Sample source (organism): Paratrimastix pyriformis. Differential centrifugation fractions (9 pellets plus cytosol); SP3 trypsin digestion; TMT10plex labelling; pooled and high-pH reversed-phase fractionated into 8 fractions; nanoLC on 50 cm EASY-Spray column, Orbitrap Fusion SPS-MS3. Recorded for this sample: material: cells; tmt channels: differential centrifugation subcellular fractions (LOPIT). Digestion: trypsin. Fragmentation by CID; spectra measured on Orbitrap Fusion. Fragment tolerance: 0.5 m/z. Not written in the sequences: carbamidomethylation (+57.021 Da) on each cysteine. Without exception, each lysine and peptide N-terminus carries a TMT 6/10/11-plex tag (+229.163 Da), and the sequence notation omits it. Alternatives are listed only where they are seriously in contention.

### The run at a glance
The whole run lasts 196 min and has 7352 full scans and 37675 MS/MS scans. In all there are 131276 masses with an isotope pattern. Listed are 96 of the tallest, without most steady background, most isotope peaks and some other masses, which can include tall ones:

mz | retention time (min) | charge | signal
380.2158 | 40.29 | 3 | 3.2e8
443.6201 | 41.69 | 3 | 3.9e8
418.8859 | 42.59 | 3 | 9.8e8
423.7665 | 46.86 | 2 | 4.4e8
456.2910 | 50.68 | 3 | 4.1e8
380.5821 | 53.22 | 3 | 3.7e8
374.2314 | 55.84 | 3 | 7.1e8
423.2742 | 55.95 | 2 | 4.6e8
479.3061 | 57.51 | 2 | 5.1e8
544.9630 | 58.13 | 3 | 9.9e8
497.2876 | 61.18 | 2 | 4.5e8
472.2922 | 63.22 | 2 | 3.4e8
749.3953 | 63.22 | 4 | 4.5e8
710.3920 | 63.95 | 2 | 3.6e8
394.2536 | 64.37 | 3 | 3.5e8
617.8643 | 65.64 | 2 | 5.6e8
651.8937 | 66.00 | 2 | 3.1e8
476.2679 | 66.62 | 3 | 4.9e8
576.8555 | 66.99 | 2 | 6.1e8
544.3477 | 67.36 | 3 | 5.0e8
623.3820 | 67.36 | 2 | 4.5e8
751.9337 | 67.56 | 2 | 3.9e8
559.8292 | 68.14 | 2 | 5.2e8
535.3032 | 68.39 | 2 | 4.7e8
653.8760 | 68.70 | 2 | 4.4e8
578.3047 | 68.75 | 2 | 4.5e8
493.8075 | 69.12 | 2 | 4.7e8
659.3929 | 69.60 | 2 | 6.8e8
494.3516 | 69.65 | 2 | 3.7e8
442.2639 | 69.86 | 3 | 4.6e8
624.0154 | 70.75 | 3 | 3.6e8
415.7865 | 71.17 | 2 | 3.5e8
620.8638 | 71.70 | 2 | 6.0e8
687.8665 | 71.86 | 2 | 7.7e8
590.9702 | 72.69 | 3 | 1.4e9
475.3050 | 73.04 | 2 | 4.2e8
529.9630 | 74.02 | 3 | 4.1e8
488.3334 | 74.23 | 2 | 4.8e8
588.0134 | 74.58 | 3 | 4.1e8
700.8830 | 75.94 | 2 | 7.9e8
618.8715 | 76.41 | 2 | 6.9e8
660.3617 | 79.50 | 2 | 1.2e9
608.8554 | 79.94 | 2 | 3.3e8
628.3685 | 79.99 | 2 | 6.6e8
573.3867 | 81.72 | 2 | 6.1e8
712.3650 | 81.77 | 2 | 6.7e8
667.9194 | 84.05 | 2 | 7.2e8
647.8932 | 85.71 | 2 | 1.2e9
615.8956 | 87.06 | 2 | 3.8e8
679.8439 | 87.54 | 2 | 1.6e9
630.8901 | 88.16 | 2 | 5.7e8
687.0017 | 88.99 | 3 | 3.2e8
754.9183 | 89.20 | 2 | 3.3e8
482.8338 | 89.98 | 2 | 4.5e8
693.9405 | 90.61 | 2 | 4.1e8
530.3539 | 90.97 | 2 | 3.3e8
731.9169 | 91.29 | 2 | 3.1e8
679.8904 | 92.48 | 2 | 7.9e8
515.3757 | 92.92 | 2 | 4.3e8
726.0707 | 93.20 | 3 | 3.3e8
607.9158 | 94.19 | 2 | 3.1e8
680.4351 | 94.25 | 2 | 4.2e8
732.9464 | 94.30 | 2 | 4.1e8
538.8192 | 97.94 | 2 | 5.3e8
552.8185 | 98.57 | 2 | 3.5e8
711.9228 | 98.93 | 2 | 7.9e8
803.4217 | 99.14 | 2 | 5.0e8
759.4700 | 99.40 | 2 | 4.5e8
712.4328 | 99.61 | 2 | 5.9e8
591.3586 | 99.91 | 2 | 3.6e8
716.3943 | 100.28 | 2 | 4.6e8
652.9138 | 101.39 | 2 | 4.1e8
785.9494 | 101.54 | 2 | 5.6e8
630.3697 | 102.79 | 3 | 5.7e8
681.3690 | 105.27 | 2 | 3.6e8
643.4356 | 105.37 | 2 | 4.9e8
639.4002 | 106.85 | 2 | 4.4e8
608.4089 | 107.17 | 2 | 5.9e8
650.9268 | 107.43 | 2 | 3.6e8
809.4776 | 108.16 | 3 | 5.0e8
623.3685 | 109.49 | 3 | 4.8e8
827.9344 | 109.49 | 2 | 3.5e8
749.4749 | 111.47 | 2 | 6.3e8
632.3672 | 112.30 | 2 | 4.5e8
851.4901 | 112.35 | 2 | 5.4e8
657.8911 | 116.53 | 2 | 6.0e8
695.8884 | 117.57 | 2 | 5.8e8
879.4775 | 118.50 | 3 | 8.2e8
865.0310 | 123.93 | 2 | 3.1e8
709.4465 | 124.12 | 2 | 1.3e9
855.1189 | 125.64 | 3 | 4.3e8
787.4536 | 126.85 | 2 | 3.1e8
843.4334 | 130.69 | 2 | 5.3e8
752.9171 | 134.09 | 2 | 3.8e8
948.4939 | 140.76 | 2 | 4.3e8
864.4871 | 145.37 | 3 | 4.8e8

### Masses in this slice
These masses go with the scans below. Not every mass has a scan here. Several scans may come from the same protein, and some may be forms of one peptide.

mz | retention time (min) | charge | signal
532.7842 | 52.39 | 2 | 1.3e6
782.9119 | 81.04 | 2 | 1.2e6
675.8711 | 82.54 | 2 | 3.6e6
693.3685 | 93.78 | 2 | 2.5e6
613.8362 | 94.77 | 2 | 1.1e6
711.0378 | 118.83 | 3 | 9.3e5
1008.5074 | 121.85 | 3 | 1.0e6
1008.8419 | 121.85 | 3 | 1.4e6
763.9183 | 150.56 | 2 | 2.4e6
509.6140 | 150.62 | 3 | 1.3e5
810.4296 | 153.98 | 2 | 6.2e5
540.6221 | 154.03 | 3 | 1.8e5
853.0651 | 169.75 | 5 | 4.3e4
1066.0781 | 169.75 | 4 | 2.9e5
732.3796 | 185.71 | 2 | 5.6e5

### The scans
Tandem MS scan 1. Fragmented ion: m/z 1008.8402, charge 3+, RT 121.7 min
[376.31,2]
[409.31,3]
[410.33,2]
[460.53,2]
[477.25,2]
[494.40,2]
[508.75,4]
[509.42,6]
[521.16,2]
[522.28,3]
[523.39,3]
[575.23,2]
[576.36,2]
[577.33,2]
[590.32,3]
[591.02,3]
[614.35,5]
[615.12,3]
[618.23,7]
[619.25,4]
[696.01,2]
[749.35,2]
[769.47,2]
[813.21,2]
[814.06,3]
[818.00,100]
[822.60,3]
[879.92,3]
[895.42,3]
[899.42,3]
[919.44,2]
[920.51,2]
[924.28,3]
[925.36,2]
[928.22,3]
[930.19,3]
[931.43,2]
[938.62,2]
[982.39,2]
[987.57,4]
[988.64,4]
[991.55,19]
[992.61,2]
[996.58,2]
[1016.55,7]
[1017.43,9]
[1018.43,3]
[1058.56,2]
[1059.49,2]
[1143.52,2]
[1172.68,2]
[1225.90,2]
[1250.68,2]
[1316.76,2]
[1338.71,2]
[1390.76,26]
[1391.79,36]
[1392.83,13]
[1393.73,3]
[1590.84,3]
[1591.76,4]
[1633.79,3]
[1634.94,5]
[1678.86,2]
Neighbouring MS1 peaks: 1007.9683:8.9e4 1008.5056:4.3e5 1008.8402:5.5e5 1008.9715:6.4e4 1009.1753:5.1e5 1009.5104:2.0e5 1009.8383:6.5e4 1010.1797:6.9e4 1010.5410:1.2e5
Best match: FPTPAGQNQGYPPPYYPPPPPAPGMR with an M+1 precursor
Match confidence: 80%
Competing matches: FPTPAGQN(+0.98)QGYPPPYYPPPPPAPGMR [5%]
From: Protein YIF1 (PAPYR_3944, A0ABQ8UNL5)
Labelled peaks under the best match:
ion	m/z
y10(2+)	508.75
y11(2+)	590.32
y8	822.60
y9	919.44
y9+i	920.51
y18(2+)	991.55
y10	1016.55
b11	1390.76
y15	1633.79

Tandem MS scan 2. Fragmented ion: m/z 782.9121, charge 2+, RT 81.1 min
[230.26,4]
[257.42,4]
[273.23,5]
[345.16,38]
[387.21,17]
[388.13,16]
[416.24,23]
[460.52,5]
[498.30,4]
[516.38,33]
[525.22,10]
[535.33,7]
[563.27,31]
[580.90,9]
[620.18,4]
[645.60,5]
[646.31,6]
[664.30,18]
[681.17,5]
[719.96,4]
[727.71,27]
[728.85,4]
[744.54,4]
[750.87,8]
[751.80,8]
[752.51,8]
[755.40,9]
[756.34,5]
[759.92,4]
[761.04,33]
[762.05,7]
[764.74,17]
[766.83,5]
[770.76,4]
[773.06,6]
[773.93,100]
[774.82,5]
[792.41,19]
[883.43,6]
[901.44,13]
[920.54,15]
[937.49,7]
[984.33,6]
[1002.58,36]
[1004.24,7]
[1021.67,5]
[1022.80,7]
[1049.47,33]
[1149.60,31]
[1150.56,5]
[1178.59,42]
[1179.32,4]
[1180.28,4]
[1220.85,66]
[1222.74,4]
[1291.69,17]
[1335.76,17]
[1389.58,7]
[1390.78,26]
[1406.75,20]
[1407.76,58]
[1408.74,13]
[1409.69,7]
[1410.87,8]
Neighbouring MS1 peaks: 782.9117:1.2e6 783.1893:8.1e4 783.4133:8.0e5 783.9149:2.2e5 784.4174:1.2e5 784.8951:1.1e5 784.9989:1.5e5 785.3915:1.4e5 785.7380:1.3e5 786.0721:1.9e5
Best match: DAFTQQEEIVR
Match confidence: 99%
From: Trichohyalin-plectin-homology domain-containing protein (PAPYR_1412, A0ABQ8USV3)
Labelled peaks:
ion	m/z
b1	345.16
y3 or y6(2+)	387.21
b2	416.24
y4-H2O	498.30
y4	516.38
a3	535.33
b3	563.27
b4-H2O	646.31
b4	664.30
y6-H2O	755.40
parent-H2O(2+)	773.93
b5	792.41
y7-H2O	883.43
y7	901.44
b6	920.54
y8	1002.58
b7	1049.47
y9	1149.60
b8	1178.59
y10	1220.85
b9	1291.69
b10	1390.78

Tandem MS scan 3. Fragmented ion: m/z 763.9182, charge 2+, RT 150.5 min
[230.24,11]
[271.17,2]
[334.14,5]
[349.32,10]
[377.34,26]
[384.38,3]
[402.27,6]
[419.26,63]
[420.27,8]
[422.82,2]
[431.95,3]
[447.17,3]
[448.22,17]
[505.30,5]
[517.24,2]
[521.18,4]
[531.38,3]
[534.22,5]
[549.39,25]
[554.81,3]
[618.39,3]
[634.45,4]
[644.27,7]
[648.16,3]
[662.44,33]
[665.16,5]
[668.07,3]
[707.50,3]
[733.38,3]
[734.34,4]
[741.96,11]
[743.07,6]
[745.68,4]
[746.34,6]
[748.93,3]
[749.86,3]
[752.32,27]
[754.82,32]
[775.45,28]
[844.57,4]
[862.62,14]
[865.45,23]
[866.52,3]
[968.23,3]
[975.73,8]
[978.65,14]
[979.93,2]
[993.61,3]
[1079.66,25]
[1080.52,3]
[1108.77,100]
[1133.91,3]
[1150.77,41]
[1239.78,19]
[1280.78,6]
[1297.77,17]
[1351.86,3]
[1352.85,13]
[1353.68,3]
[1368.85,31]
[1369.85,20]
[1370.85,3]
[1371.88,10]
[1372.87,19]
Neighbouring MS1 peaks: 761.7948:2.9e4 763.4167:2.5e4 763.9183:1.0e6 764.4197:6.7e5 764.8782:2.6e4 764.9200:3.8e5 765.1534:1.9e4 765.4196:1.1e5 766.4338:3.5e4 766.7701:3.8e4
Best match: FATLLSMDMLR
Match confidence: 99%
From: Protein YIF1 (PAPYR_3944, A0ABQ8UNL5)
Labelled peaks:
ion	m/z
y2-NH3	271.17
a1	349.32
b1	377.34
y3-NH3	402.27
y3	419.26
b2	448.22
y4-NH3	517.24
b3-H2O	531.38
y4	534.22
b3	549.39
a4	634.45
b4	662.44
y6-H2O	734.34
y6	752.32
parent-H2O(2+)	754.82
b5	775.45
b6-H2O	844.57
b6	862.62
y7	865.45
y7+i	866.52
b7-H2O	975.73
y8	978.65
b7	993.61
y9	1079.66
y9+i	1080.52
b8	1108.77
y10	1150.77
b9	1239.78
b10	1352.85
b10+i	1353.68

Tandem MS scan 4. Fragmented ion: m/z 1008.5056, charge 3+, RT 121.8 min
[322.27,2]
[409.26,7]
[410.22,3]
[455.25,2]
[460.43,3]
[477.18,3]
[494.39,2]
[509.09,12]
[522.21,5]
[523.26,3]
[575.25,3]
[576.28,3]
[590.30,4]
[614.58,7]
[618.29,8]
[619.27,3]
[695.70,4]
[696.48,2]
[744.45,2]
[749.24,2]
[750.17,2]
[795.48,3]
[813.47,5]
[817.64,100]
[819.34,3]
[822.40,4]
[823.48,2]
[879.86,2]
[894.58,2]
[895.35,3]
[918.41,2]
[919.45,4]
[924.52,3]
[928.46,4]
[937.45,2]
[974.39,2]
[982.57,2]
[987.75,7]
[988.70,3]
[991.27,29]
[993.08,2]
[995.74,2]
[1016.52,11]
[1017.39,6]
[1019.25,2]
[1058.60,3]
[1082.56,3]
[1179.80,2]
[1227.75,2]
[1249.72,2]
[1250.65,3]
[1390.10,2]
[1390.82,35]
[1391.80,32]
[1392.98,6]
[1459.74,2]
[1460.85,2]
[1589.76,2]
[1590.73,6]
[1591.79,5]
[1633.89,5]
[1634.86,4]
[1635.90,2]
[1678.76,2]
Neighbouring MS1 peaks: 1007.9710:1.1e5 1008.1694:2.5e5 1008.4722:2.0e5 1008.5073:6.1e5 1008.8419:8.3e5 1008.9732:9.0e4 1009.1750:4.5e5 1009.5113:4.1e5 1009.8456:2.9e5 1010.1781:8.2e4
Best match: FPTPAGQNQGYPPPYYPPPPPAPGMR
Match confidence: 90%
From: Protein YIF1 (PAPYR_3944, A0ABQ8UNL5)
Labelled peaks:
ion	m/z
y10(2+)	509.09
b3	575.25
y11(2+)	590.30
y15(2+)	817.64
y8	822.40
y8+i	823.48
y9	919.45
b7	928.46
y18(2+)	991.27
y10	1016.52
y10+i	1017.39
b11	1390.82
b11+i	1391.80
a12	1459.74
y15	1633.89
y15+i	1634.86

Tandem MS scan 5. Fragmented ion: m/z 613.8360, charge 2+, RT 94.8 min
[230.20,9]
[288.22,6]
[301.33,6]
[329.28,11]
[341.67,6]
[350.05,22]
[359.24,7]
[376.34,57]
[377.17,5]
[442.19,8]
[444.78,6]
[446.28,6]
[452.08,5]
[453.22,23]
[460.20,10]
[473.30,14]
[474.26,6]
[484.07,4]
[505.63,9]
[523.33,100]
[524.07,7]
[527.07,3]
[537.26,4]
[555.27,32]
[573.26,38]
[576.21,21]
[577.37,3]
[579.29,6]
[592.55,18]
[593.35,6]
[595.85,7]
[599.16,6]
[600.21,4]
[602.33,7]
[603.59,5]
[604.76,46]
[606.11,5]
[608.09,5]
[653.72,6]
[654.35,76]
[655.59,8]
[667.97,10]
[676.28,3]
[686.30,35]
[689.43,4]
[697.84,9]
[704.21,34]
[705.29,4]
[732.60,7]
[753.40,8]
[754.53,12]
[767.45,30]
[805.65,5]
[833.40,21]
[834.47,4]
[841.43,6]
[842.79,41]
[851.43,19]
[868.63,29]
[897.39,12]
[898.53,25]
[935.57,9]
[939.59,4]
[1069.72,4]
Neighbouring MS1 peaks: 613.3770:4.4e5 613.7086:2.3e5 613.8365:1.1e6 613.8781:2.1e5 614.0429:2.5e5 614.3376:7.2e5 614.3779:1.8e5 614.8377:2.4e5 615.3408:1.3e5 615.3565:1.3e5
Best match: none found

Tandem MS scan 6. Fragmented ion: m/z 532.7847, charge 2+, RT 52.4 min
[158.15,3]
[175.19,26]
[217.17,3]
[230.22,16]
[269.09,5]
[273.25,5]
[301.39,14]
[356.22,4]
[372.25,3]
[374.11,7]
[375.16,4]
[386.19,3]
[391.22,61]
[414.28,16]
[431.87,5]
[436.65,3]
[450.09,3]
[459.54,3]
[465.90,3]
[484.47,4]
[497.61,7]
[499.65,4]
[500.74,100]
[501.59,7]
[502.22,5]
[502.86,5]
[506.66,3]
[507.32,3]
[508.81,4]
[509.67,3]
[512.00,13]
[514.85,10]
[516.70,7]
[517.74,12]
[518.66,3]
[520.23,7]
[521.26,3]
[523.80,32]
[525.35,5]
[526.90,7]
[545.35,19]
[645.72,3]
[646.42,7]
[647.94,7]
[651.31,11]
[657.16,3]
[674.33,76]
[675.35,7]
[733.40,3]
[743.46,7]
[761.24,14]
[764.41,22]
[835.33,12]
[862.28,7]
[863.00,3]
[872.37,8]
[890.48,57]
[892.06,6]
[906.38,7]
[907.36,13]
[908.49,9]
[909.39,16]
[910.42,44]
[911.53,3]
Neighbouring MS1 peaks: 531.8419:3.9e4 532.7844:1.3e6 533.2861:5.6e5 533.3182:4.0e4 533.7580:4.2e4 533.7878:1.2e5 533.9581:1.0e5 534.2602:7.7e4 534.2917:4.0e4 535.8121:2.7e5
Best match: ALMESER
Match confidence: 99%
From: 40S ribosomal protein S28 (PAPYR_5970, A0ABQ8UGA9)
Labelled peaks:
ion	m/z
y1-NH3	158.15
y1	175.19
a1	273.25
b1	301.39
y3	391.22
b2	414.28
y4-H2O	502.22
y4	520.23
y4+i	521.26
parent-H2O(2+)	523.80
b3	545.35
a4	646.42
y5	651.31
b4	674.33
b4+i	675.35
a5	733.40
b5-H2O	743.46
y6	764.41
b6-H2O	872.37
b6	890.48

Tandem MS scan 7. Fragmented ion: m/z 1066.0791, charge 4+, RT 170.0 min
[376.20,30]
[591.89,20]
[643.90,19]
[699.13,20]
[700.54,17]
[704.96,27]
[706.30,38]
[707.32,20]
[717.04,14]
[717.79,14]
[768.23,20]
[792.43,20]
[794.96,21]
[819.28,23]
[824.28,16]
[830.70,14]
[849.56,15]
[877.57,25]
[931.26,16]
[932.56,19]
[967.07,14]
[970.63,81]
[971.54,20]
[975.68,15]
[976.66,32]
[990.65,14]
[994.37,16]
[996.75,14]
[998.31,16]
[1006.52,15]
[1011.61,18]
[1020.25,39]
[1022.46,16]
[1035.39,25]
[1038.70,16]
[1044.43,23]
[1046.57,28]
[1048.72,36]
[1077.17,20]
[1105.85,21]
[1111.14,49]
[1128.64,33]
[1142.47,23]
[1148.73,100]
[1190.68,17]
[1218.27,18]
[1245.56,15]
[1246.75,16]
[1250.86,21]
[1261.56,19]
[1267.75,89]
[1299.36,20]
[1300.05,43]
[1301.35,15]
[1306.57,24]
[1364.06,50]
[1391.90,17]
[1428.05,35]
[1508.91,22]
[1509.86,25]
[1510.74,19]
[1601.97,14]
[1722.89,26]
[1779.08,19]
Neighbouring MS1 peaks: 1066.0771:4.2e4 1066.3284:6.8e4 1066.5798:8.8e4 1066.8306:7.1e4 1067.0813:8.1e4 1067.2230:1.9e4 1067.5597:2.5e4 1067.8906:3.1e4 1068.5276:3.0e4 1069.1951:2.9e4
Best match: RSPLDELSGTIGQIGSVVNTPFVQQYGQQLINESK
Match confidence: 90%
From: Protein YIF1 (PAPYR_3944, A0ABQ8UNL5)
Labelled peaks:
ion	m/z
y1	376.20
y10(2+)	704.96
y4	706.30
y4+i	707.32
b13(2+)	792.43
y5	819.28
b15(2+)	877.57
y6	932.56
b17(2+)	970.63
b18(2+)	1020.25
b7-H2O	1022.46
b19(2+)	1077.17
y9	1245.56
b10-H2O	1267.75
b23(2+)	1299.36
b26(2+)	1508.91

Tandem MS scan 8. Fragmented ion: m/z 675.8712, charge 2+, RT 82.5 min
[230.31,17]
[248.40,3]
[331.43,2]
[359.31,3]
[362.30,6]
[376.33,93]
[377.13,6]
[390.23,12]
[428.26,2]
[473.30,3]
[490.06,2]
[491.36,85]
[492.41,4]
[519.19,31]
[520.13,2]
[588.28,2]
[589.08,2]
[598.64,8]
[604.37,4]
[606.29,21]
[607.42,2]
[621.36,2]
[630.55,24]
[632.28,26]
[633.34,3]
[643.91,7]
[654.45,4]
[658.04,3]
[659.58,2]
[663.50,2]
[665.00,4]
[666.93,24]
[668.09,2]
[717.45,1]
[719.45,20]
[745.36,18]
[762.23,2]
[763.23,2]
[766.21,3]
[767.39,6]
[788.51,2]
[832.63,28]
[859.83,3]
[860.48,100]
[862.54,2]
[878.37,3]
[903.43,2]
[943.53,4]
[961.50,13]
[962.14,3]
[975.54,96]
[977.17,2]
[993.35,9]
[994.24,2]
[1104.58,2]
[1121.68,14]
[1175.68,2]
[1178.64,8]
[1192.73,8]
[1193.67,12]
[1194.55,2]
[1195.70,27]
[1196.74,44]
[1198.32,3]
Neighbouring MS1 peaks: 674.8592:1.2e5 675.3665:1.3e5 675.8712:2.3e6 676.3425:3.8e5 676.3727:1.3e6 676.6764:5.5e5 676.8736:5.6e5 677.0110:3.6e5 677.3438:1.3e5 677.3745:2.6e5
Best match: CELLDDK
Match confidence: 99%
From: 40S ribosomal protein S28 (PAPYR_5970, A0ABQ8UGA9)
Labelled peaks:
ion	m/z
y1-NH3	359.31
a1	362.30
y1	376.33
b1	390.23
y2-H2O	473.30
y2 or a2	491.36
b2	519.19
b2+i	520.13
a3	604.37
y3	606.29
y3+i	607.42
b3	632.28
b3+i	633.34
parent-H2O(2+)	666.93
y4	719.45
b4	745.36
y5	832.63
b5	860.48
y6-H2O	943.53
y6	961.50
b6	975.54

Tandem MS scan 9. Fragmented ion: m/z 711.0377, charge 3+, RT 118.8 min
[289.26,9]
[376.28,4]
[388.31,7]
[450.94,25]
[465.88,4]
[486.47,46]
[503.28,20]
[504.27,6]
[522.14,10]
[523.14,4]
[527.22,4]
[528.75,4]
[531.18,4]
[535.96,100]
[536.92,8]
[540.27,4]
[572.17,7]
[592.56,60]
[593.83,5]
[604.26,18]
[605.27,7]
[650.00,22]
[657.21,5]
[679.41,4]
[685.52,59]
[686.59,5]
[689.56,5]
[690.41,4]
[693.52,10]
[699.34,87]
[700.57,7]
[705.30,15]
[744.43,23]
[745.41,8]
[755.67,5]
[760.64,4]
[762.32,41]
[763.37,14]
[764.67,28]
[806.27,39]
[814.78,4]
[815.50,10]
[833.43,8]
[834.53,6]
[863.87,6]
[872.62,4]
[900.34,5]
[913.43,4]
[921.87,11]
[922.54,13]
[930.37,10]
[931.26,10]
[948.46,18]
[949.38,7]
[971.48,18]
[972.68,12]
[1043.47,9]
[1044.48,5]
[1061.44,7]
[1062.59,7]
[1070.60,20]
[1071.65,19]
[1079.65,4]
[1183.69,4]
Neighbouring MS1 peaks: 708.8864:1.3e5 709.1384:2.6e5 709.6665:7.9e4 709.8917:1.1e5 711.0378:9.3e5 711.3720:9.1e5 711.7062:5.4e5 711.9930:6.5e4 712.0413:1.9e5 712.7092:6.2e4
Best match: LAGWNEAVIDAGTTDVNR
Match confidence: 99%
From: Protein-S-isoprenylcysteine O-methyltransferase (PAPYR_4683, A0ABQ8UPW8)
Labelled peaks:
ion	m/z
y2	289.26
y3	388.31
b6(2+)	450.94
b7(2+)	486.47
y4	503.28
y4+i	504.27
y10(2+)	531.18
b8(2+)	535.96
b9(2+)	592.56
y5	604.26
y5+i	605.27
b10(2+)	650.00
b11(2+)	685.52
y6	705.30
y7-H2O	744.43
y7	762.32
y7+i	763.37
b13(2+)	764.67
y8	833.43
y8+i	834.53
b6	900.34
b16(2+)	921.87
y9-H2O	930.37
y9	948.46
y9+i	949.38
b7	971.48
b7+i	972.68
y10-H2O	1043.47
y10	1061.44
b8	1070.60
b9	1183.69

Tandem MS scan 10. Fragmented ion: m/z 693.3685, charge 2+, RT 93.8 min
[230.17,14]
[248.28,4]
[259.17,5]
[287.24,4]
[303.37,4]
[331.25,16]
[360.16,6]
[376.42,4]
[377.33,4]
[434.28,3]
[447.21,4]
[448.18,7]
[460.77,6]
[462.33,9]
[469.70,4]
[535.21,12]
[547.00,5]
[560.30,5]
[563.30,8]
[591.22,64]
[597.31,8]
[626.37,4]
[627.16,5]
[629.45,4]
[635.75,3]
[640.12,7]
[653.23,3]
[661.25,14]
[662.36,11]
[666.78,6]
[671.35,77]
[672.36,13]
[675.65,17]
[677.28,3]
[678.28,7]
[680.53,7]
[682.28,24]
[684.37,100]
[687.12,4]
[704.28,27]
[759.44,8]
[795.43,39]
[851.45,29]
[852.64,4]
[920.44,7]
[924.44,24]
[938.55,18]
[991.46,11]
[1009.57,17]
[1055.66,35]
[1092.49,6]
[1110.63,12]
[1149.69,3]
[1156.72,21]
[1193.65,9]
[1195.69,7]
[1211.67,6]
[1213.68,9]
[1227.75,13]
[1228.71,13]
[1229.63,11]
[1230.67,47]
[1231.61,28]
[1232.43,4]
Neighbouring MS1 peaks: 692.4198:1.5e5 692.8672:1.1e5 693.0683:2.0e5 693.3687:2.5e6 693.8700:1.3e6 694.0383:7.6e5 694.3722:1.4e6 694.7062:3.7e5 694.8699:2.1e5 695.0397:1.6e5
Best match: TMEIFSATTR
Match confidence: 99%
From: Replication factor C subunit 2 (PAPYR_4959, A0ABQ8UL48)
Labelled peaks:
ion	m/z
a1	303.37
b1	331.25
y3-NH3	360.16
y3	377.33
a2	434.28
y4	448.18
b2	462.33
y5	535.21
a3	563.30
b3	591.22
y6	682.28
parent-H2O(2+)	684.37
b4	704.28
y7	795.43
b5	851.45
b5+i	852.64
b6-H2O	920.44
y8	924.44
b6	938.55
b7-H2O	991.46
b7	1009.57
y9	1055.66
b8-H2O	1092.49
b8	1110.63
b9-H2O	1193.65
b9	1211.67

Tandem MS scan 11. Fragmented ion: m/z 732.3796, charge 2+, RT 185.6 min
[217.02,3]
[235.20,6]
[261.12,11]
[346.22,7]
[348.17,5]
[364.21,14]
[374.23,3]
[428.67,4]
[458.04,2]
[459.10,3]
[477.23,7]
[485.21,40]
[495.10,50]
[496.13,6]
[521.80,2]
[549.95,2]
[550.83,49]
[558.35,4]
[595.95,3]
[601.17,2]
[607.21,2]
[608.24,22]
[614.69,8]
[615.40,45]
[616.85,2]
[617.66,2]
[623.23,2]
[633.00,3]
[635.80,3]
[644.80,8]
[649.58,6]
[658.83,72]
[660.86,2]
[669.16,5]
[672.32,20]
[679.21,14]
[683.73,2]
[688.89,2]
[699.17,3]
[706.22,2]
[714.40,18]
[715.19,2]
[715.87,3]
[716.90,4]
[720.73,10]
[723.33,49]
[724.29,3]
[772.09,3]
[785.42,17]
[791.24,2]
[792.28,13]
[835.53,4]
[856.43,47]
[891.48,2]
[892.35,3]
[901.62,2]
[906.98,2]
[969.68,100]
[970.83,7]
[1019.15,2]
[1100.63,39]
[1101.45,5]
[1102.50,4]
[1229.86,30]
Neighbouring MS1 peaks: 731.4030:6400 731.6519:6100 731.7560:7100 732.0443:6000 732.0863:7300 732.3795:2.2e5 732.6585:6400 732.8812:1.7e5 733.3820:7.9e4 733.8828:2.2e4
Best match: LDDVLALMESE
Match confidence: 99%
From: 40S ribosomal protein S28 (PAPYR_5970, A0ABQ8UGA9)
Labelled peaks:
ion	m/z
y2-H2O	217.02
y2	235.20
y3	364.21
y4	495.10
y4+i	496.13
y5	608.24
b4	672.32
y6	679.21
parent-H2O(2+)	723.33
b5	785.42
y7	792.28
b6	856.43
y8	891.48
b7	969.68
b7+i	970.83
b8	1100.63
b8+i	1101.45

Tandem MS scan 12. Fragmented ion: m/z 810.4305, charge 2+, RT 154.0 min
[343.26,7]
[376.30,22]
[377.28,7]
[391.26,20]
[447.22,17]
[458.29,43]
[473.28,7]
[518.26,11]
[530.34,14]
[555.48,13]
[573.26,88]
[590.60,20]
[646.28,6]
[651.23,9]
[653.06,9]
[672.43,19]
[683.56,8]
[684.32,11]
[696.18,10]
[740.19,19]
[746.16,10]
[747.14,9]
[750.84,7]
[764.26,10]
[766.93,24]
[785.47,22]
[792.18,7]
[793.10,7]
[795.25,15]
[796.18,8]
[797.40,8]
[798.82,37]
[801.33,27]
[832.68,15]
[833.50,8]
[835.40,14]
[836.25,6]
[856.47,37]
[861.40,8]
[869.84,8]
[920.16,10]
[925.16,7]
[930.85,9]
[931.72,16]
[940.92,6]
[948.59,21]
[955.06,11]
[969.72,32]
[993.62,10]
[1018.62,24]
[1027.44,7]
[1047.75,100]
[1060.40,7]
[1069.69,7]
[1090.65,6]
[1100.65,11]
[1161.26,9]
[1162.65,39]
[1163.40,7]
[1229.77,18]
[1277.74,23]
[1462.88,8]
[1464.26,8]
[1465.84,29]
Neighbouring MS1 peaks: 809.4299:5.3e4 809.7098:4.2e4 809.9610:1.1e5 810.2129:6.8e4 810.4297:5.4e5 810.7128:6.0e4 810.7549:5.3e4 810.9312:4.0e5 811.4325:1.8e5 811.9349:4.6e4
Relative to scan 11, the neutral mass is about 156.10 Da heavier. Shared peaks include that scan's b4, b5, b6, b7 and b8. Moved by the same mass: that scan's y2 to 391.26 (y3 here), y4 to 651.23 (y5 here), y5 to 764.26 (y6 here), y6 to 835.40 (y7 here), y7 to 948.59 (y8 here).
Best match: LDDVLALMESER
Match confidence: 99%
From: 40S ribosomal protein S28 (PAPYR_5970, A0ABQ8UGA9)
Labelled peaks:
ion	m/z
b1	343.26
y3	391.26
b2	458.29
b3-H2O	555.48
b3	573.26
y5	651.23
b4	672.43
y6	764.26
b5	785.47
parent-H2O(2+)	801.33
y7	835.40
y7+i	836.25
b6	856.47
y8	948.59
b7	969.72
y9	1047.75
b8	1100.65
y10	1162.65
b9	1229.77
y11	1277.74

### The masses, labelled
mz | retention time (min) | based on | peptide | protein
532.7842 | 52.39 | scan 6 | ALMESER | 40S ribosomal protein S28 (A0ABQ8UGA9)
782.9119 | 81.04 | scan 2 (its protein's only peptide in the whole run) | DAFTQQEEIVR | Trichohyalin-plectin-homology domain-containing protein (A0ABQ8USV3) (rests on one peptide)
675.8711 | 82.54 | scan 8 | CELLDDK | 40S ribosomal protein S28 (A0ABQ8UGA9)
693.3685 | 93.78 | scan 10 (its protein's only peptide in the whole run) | TMEIFSATTR | Replication factor C subunit 2 (A0ABQ8UL48) (rests on one peptide)
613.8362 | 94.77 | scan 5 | unassigned | -
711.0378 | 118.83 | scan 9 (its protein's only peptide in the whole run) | LAGWNEAVIDAGTTDVNR | Protein-S-isoprenylcysteine O-methyltransferase (A0ABQ8UPW8) (rests on one peptide)
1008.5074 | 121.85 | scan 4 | FPTPAGQNQGYPPPYYPPPPPAPGMR | Protein YIF1 (A0ABQ8UNL5)
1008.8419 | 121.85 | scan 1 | FPTPAGQNQGYPPPYYPPPPPAPGMR with an M+1 precursor (uncertain) | Protein YIF1 (A0ABQ8UNL5)
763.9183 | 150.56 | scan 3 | FATLLSMDMLR | Protein YIF1 (A0ABQ8UNL5)
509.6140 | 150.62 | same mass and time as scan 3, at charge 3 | FATLLSMDMLR | Protein YIF1 (A0ABQ8UNL5)
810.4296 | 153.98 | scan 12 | LDDVLALMESER | 40S ribosomal protein S28 (A0ABQ8UGA9)
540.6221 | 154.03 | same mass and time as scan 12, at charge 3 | LDDVLALMESER | 40S ribosomal protein S28 (A0ABQ8UGA9)
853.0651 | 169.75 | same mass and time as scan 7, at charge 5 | RSPLDELSGTIGQIGSVVNTPFVQQYGQQLINESK | Protein YIF1 (A0ABQ8UNL5)
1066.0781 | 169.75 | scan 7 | RSPLDELSGTIGQIGSVVNTPFVQQYGQQLINESK | Protein YIF1 (A0ABQ8UNL5)
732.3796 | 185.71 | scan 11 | LDDVLALMESE | 40S ribosomal protein S28 (A0ABQ8UGA9)

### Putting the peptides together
- Scans 1, 3, 4 and 7: 3 peptides of Protein YIF1 (PAPYR_3944, A0ABQ8UNL5). These scans cover residues 17-77 and 80-90 of its 295 residues.
- Scans 6, 8, 11 and 12: 4 peptides of 40S ribosomal protein S28 (PAPYR_5970, A0ABQ8UGA9). These scans cover residues 36-42 and 55-66 of its 72 residues.